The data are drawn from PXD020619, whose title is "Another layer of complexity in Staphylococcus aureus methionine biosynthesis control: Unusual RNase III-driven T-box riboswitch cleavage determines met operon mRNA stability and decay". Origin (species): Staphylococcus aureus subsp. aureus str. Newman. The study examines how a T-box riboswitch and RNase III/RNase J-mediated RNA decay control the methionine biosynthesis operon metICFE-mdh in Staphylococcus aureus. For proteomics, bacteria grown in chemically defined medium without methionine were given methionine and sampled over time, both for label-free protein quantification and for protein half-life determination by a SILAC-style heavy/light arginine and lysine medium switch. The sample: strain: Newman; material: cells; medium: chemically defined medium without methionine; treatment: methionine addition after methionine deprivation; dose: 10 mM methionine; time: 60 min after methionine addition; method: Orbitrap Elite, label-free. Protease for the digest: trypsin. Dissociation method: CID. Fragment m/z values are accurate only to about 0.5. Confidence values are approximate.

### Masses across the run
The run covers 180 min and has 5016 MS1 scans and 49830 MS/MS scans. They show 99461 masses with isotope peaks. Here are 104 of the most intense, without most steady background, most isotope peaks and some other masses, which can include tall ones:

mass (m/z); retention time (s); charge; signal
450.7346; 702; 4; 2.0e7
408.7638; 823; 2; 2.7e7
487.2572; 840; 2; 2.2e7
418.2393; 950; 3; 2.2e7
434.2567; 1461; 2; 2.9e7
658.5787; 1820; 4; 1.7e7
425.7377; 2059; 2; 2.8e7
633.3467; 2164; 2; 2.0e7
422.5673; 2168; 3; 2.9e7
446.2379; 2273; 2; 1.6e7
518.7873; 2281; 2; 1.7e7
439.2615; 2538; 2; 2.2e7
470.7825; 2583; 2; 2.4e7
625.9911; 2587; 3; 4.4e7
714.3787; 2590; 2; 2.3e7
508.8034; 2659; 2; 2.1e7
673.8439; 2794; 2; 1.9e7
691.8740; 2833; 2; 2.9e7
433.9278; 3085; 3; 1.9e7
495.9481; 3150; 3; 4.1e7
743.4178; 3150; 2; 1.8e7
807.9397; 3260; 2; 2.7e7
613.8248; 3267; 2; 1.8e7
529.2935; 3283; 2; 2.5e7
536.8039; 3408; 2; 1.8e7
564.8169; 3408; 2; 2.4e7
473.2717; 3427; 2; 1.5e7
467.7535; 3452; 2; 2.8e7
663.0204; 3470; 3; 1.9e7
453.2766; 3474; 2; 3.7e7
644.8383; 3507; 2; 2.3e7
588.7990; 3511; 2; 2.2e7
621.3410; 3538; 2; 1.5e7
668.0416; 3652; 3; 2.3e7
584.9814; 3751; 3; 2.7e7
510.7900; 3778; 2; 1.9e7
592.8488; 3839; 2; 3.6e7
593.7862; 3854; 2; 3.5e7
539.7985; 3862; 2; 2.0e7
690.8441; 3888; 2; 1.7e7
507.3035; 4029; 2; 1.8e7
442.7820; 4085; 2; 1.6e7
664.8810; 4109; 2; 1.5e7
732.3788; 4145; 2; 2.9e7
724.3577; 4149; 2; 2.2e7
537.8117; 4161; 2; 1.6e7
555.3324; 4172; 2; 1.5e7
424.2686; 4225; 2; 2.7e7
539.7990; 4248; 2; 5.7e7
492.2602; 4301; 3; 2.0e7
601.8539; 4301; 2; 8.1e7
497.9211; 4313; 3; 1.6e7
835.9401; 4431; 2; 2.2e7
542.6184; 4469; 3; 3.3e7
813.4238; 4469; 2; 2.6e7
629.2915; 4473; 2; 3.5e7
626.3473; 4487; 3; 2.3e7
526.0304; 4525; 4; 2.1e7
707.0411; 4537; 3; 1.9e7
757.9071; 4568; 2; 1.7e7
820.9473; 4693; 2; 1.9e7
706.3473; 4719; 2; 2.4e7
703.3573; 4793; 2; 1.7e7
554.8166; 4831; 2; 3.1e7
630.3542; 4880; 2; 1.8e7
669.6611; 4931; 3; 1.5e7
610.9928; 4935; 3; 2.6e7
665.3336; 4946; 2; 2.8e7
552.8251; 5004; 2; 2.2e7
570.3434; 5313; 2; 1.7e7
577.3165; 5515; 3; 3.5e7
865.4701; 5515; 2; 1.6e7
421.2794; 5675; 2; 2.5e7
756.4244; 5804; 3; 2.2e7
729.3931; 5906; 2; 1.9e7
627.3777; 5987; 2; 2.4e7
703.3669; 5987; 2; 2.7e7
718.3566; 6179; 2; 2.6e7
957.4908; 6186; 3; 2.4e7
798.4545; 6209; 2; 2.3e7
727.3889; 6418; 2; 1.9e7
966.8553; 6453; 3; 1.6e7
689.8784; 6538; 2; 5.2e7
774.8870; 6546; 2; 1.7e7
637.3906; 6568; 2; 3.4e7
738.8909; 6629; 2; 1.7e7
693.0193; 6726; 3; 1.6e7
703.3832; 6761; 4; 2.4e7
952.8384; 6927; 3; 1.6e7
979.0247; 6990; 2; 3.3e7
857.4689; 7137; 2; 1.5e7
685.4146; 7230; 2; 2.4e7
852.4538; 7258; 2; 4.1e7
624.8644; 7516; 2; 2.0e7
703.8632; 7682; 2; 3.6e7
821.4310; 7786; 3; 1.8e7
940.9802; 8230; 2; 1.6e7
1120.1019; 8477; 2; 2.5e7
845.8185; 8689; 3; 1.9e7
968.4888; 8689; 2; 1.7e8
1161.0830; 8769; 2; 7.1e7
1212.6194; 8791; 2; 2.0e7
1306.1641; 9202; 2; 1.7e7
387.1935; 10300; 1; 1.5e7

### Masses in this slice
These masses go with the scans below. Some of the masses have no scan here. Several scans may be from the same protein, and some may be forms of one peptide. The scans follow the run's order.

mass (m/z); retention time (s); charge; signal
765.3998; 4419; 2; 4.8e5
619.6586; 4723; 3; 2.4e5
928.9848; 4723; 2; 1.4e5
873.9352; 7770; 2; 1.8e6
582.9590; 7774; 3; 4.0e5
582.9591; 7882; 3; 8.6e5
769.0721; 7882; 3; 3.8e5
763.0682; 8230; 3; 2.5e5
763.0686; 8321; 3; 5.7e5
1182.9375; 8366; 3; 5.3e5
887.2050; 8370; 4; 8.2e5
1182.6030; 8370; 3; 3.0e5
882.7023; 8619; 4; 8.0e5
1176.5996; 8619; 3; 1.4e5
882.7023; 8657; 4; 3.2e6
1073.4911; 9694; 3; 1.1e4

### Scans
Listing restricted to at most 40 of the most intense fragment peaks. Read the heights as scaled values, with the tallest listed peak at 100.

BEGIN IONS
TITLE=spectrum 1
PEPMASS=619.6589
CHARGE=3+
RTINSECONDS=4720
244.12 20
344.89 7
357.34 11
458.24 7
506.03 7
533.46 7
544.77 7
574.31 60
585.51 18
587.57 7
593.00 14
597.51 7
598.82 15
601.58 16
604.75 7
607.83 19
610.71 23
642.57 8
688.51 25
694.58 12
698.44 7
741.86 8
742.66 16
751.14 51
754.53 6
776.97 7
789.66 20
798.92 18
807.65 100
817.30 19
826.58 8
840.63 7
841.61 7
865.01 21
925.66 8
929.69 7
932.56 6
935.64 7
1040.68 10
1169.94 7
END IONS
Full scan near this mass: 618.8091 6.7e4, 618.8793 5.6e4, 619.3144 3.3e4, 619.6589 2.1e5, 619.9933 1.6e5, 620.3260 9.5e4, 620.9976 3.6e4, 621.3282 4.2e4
Identified fragments: 574.31 is y6, 688.51 is y7 +N, 344.89 is y7^2+, 817.30 is y8 +E, 932.56 is y9 +D, 751.14 is y14^2+, 807.65 is y15^2+ +I, 865.01 is y16^2+ +D, 244.12 is b2 +(+57.02)-AD, 357.34 is b3 +I, 826.58 is b7, 925.66 is b8 +V, 1040.68 is b9 +D, 1169.94 is b10 +E, 585.51 is b10^2+, 642.57 is b11^2+ +N, 694.58 is y13^2+ or b6-17
ID: (+57.02)-ADILKLDVDENPSTAAK [85%] or other [15%]

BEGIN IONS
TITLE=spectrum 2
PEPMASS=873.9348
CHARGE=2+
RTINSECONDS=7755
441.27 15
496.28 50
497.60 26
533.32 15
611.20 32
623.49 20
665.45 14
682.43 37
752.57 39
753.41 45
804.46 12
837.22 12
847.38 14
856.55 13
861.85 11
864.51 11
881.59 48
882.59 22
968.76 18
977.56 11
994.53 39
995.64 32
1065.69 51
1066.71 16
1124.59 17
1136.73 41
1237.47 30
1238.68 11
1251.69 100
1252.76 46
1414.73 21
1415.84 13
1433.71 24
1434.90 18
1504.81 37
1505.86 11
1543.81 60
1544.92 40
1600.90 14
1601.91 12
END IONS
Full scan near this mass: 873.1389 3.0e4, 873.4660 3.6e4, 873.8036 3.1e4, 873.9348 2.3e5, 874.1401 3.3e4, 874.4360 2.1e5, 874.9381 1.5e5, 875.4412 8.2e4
Identified fragments: none made
ID: none found

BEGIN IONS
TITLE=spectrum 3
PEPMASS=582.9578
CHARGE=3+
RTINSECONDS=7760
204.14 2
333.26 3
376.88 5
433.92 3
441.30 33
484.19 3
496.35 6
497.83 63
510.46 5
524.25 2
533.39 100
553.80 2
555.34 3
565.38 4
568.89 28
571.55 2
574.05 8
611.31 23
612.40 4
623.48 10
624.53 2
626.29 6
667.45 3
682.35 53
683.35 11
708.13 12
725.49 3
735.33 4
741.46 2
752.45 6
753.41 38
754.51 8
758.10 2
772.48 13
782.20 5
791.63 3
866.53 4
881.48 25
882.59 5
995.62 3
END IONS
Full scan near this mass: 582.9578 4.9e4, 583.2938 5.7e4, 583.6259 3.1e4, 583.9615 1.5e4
Identified fragments: 204.14 is y2 +GK, 333.26 is y3 +E, 496.35 is y4 +Y, 611.31 is y5 +D, 682.35 is y6 +A, 753.41 is y7 +A, 866.53 is y8 +L, 433.92 is y8^2+, 553.80 is y10^2+ +EE(-18.01), 881.48 is b8, 441.30 is b8^2+, 497.83 is b9^2+ +L, 533.39 is b10^2+ +A, 568.89 is b11^2+ +A, 626.29 is b12^2+ +D, 708.13 is b13^2+ +Y, 772.48 is b14^2+ +E, 623.48 is b6-18, 752.45 is b7-18, 612.40 is y5 iso1, 624.53 is b6-18 iso1, 683.35 is y6 iso1, 754.51 is y7 iso1, 882.59 is b8 iso1
ID: M(+15.99)IAPVLEE(-18.01)LAADYEGK [50%] or M(+15.99)IAPVLE(-18.01)ELAADYEGK [35%] or other [15%]

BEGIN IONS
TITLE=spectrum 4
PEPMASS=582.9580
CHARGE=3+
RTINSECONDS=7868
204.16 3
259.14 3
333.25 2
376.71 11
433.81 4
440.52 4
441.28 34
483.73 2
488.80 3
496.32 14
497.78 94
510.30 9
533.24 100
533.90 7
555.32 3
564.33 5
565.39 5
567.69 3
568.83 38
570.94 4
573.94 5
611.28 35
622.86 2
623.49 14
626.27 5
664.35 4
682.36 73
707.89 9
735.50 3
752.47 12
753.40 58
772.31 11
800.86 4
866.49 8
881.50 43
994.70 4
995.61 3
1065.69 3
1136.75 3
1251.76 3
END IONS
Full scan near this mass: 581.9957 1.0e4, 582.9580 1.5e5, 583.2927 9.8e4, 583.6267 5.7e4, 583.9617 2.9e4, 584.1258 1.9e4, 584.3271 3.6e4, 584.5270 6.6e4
Identified fragments: 204.16 is y2 +GK, 333.25 is y3 +E, 496.32 is y4 +Y, 611.28 is y5 +D, 682.36 is y6 +A, 753.40 is y7 +A, 866.49 is y8 +L, 433.81 is y8^2+, 881.50 is b8, 441.28 is b8^2+, 994.70 is b9 +L, 497.78 is b9^2+, 1065.69 is b10 +A, 533.24 is b10^2+, 1136.75 is b11 +A, 568.83 is b11^2+, 1251.76 is b12 +D, 626.27 is b12^2+, 707.89 is b13^2+ +Y, 772.31 is b14^2+ +E, 664.35 is y6-18, 510.30 is b5-18, 623.49 is b6-18, 752.47 is b7-18, 488.80 is b9-18^2+, 376.71 is b7-18^2+ or y7^2+
ID: M(+15.99)IAPVLEE(-18.01)LAADYEGK [50%] or M(+15.99)IAPVLE(-18.01)ELAADYEGK [20%] or MIAP(+15.99)VLE(-18.01)ELAADYEGK [5%] or other [25%]

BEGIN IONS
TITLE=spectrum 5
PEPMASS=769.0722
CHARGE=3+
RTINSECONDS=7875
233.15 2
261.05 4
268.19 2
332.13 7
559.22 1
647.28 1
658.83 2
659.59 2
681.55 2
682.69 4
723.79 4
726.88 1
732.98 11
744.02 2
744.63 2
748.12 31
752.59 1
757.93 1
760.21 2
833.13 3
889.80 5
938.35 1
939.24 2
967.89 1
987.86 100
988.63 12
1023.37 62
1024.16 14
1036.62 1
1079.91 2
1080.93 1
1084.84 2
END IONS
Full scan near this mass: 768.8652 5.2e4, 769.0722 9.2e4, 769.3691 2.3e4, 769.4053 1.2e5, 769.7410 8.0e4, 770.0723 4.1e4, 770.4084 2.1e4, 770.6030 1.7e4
Identified fragments: 833.13 is y15^2+, 889.80 is y16^2+ +L, 939.24 is y17^2+ +V, 987.86 is y18^2+ +P, 658.83 is y18^3+, 682.69 is y19^3+ +A, 261.05 is b2 +M(+15.99)I, 332.13 is b3 +A, 1023.37 is b19^2+ or y19^2+
ID: M(+15.99)IAPVLEELAADYEGKADILK [99%]

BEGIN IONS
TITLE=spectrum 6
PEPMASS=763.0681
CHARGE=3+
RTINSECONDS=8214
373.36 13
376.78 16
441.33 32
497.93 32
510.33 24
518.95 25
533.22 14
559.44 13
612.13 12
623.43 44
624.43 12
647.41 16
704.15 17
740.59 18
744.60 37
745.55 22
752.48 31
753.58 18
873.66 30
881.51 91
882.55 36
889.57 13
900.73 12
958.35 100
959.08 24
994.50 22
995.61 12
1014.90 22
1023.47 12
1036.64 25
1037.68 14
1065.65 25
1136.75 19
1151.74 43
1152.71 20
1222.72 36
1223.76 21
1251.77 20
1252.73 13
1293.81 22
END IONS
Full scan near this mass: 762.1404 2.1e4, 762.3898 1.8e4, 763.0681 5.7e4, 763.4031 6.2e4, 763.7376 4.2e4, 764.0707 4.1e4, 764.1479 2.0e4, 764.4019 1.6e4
Identified fragments: none made
ID: not identified

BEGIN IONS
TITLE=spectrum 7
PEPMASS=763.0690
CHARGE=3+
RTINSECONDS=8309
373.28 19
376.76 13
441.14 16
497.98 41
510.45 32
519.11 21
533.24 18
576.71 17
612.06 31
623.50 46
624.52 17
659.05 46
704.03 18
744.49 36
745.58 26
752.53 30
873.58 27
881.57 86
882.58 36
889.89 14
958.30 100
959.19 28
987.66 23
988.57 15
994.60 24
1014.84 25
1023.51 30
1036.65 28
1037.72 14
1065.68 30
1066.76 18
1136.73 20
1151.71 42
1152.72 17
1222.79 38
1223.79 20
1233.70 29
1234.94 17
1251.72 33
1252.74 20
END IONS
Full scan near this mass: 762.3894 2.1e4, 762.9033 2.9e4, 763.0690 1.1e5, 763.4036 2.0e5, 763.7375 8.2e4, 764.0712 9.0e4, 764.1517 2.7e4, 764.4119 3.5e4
Identified fragments: none made
ID: no confident match

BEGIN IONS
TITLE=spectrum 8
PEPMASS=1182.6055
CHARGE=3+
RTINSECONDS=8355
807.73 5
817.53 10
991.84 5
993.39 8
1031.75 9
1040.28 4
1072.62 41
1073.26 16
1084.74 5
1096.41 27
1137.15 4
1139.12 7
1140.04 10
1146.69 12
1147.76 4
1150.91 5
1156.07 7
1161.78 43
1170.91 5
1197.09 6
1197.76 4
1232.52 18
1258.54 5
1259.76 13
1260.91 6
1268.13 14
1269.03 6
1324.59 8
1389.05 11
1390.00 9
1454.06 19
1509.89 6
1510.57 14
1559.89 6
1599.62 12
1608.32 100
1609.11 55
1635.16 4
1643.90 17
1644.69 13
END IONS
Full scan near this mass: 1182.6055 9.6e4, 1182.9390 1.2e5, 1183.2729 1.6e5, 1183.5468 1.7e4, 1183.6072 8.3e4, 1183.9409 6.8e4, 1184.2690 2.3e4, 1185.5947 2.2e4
Relative to scan 5, this peptide measures about 1240.60 Da heavier. Moved by the same mass, divided by the ion's charge: scan 5's y16^2+ to 1509.89 (y28^2+ here), y18^2+ to 1608.32 (y30^2+ here), y18^3+ to 1072.62 (y30^3+ here).
Identified fragments: 817.53 is y8, 1031.75 is y10 +VD, 1146.69 is y11 +D, 1259.76 is y12 +L, 807.73 is y15^2+ +ILK, 993.39 is y19^2+, 1139.12 is y21^2+ +YE, 1197.09 is y22^2+ +D, 1232.52 is y23^2+ +A, 1268.13 is y24^2+ +A, 1324.59 is y25^2+ +L, 1389.05 is y26^2+ +E, 1509.89 is y28^2+ +LE, 1040.28 is y29^3+ +V, 1608.32 is y30^2+ +P, 1072.62 is y30^3+, 1258.54 is b23^2+, 1147.76 is y11 iso1, 1260.91 is y12 iso1
ID: M(+15.99)IAPVLEELAADYEGKADILKLDVDENPSTAAK [90%]

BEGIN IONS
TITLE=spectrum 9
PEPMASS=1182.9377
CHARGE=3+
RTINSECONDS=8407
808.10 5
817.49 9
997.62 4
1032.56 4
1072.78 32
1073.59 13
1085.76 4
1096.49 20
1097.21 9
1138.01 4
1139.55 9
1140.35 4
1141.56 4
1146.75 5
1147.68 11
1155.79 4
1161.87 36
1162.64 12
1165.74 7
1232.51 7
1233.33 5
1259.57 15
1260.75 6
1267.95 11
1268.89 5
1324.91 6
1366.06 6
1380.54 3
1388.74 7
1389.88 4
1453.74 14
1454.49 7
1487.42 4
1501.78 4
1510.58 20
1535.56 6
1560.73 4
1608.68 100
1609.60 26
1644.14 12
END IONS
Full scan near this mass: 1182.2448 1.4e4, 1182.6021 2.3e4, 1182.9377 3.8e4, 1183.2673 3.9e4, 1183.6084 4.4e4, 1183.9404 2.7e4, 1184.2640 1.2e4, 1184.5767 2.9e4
Compared with scan 8, this peptide measures about 1.00 Da heavier. Shared peaks include scan 8's y15^2+, y21^2+, y24^2+, y25^2+, y30^2+ and y30^3+.
Identified fragments: 1032.56 is y10, 1147.68 is y11 +D, 1388.74 is y13 +KL, 808.10 is y15^2+ +IL, 1139.55 is y21^2+, 1267.95 is y24^2+ +AAD, 1324.91 is y25^2+ +L, 1453.74 is y27^2+ +EE, 1510.58 is y28^2+ +L, 1608.68 is y30^2+ +PV, 1072.78 is y30^3+, 1644.14 is y31^2+ +A, 1096.49 is y31^3+, 1487.42 is b27^2+, 1259.57 is y24-18^2+ or y24-17^2+, 1389.88 is y13 iso1
ID: M(+15.99)IAPVLEELAADYEGKADILKLDVDEN(+0.98)PSTAAK [60%] or other [40%]

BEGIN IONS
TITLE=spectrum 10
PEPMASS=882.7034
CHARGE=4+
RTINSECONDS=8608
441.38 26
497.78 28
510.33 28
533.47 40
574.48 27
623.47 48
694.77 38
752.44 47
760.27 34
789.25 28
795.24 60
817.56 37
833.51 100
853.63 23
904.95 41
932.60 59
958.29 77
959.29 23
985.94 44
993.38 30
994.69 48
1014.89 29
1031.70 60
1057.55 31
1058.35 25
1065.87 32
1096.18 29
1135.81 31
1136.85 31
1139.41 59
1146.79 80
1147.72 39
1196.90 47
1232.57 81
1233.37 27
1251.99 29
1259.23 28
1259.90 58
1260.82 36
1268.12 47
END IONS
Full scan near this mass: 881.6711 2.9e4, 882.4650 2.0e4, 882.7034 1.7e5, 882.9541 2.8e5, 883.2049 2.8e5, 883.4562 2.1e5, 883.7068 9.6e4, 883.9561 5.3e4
Compared with scan 8, the neutral mass is about 18.01 Da lighter. The peaks in common include scan 8's y10, y11, y12, y19^2+, y21^2+, y22^2+, y23^2+ and y24^2+.
Identified fragments: 574.48 is y6, 817.56 is y8 +EN, 932.60 is y9 +D, 1031.70 is y10 +V, 1146.79 is y11 +D, 1259.90 is y12 +L, 694.77 is y13^2+ +K, 993.38 is y19^2+, 1057.55 is y20^2+ +E, 1139.41 is y21^2+ +Y, 1196.90 is y22^2+ +D, 1232.57 is y23^2+ +A, 1268.12 is y24^2+ +A, 752.44 is b7, 441.38 is b8^2+ +E, 994.69 is b9 +L, 1065.87 is b10 +A, 1251.99 is b12 +AD, 958.29 is b18^2+, 1014.89 is b19^2+ +I, 795.24 is b22^3+ +LKL, 833.51 is b23^3+ +D, 904.95 is b25^3+ +VD, 985.94 is b27^3+ +EN, 510.33 is b5-18, 853.63 is a8, 1147.72 is y11 iso1, 1260.82 is y12 iso1
ID: M(+15.99)IAPVLE(-18.01)ELAADYEGKADILKLDVDENPSTAAK [50%] or M(+15.99)IAPVLEE(-18.01)LAADYEGKADILKLDVDENPSTAAK [25%] or other [25%]

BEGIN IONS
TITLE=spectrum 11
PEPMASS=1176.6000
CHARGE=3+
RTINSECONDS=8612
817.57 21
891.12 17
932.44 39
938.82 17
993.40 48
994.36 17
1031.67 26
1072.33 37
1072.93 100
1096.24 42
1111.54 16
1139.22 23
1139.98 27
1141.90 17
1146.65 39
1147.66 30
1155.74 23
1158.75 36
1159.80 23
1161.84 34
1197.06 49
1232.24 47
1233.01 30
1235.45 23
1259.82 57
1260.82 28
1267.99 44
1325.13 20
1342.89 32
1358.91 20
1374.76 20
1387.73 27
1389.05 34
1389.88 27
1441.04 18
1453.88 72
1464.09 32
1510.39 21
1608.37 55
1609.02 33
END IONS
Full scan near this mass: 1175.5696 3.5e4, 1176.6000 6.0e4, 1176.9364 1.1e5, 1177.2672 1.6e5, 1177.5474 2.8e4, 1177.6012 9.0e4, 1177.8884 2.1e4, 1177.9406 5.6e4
Identified fragments: 817.57 is y8, 932.44 is y9 +D, 1031.67 is y10 +V, 1146.65 is y11 +D, 1259.82 is y12 +L, 1387.73 is y13 +K, 993.40 is y19^2+, 1139.22 is y21^2+ +YE, 1197.06 is y22^2+ +D, 1232.24 is y23^2+ +A, 1267.99 is y24^2+ +A, 1389.05 is y26^2+ +EL, 1147.66 is y11 iso1, 1260.82 is y12 iso1
ID: M(+15.99)IAPVLE(-18.01)ELAADYEGKADILKLDVDENPSTAAK [20%] or M(+15.99)IAPVLEE(-18.01)LAADYEGKADILKLDVDENPSTAAK [10%] or other [70%]

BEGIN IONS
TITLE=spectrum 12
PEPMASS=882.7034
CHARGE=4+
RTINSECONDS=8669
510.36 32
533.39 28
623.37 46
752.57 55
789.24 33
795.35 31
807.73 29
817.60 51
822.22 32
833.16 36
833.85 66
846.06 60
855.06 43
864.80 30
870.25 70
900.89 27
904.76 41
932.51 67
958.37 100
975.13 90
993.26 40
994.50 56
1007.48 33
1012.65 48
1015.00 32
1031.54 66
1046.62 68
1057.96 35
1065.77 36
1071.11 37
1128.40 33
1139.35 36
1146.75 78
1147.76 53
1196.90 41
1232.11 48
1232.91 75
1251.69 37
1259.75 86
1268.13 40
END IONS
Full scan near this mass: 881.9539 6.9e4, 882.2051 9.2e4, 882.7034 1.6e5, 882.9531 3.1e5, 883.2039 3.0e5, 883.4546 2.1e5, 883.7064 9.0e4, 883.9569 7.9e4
Identified fragments: 817.60 is y8, 932.51 is y9 +D, 1031.54 is y10 +V, 1146.75 is y11 +D, 1259.75 is y12 +L, 807.73 is y15^2+ +ILK, 993.26 is y19^2+, 1057.96 is y20^2+ +E, 1139.35 is y21^2+ +Y, 1196.90 is y22^2+ +D, 1232.11 is y23^2+ +A, 1268.13 is y24^2+ +A, 752.57 is b7, 994.50 is b9 +EL, 1065.77 is b10 +A, 533.39 is b10^2+, 1251.69 is b12 +AD, 958.37 is b18^2+, 1015.00 is b19^2+ +I, 1071.11 is b20^2+ +L, 904.76 is b25^3+, 900.89 is y17^2+ or b17^2+, 1147.76 is y11 iso1
ID: M(+15.99)IAPVLE(-18.01)ELAADYEGKADILKLDVDENPSTAAK [45%] or M(+15.99)IAPVLEE(-18.01)LAADYEGKADILKLDVDENPSTAAK [30%] or other [25%]

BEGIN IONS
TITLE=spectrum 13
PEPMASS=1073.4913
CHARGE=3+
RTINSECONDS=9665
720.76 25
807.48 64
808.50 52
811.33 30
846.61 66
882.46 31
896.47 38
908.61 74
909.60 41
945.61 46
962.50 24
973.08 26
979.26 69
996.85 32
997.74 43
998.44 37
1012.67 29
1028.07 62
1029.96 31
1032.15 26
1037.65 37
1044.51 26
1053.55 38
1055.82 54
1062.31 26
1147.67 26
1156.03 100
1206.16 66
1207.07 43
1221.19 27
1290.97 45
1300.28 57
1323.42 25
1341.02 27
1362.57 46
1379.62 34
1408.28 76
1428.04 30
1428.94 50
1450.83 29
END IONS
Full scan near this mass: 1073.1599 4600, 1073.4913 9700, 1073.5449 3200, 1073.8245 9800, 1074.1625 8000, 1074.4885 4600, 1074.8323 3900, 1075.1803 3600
Identified fragments: 962.50 is y16^2+, 846.61 is b16^2+, 1156.03 is b21^2+, 1206.16 is b22^2+ +T, 1379.62 is b24^2+ +WC(+57.02), 1323.42 is a13, 979.26 is y8 or b9
ID: VTDADFDSKVESGVQLVDFWATWC(+57.02)GPC(+57.02)K at M+1 [65%] or VTDADFDSKVESGVQ(+0.98)LVDFWATWC(+57.02)GPC(+57.02)K [15%] or other [20%]

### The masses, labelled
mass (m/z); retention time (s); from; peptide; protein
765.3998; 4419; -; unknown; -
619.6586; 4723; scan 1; (+57.02)-ADILKLDVDENPSTAAK; trxA
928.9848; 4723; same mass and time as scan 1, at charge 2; (+57.02)-ADILKLDVDENPSTAAK; trxA
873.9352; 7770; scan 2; unknown; -
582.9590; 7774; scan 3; M(+15.99)IAPVLEE(-18.01)LAADYEGK (site uncertain); trxA
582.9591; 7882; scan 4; M(+15.99)IAPVLEE(-18.01)LAADYEGK (uncertain); trxA, if the peptide is right
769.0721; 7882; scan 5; M(+15.99)IAPVLEELAADYEGKADILK; trxA
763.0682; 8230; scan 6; unknown; -
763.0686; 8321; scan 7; unknown; -
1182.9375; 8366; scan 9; M(+15.99)IAPVLEELAADYEGKADILKLDVDEN(+0.98)PSTAAK (uncertain); trxA, if the peptide is right
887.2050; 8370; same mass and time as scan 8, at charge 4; M(+15.99)IAPVLEELAADYEGKADILKLDVDENPSTAAK; trxA
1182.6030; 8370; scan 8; M(+15.99)IAPVLEELAADYEGKADILKLDVDENPSTAAK; trxA
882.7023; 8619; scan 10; M(+15.99)IAPVLE(-18.01)ELAADYEGKADILKLDVDENPSTAAK (uncertain); trxA, if the peptide is right
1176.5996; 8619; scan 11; M(+15.99)IAPVLE(-18.01)ELAADYEGKADILKLDVDENPSTAAK (only a guess); trxA, if the peptide is right
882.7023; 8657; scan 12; M(+15.99)IAPVLE(-18.01)ELAADYEGKADILKLDVDENPSTAAK (only a guess); trxA, if the peptide is right
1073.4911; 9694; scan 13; VTDADFDSKVESGVQLVDFWATWC(+57.02)GPC(+57.02)K at M+1 (uncertain); trxA

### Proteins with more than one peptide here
- Scans 1, 3, 5, 8 and 13: 5 peptides of Thioredoxin (trxA, P0A0K6). These scans cover residues 6-66 of its 104 residues. Scans 4, 9, 10, 11 and 12 may belong here too.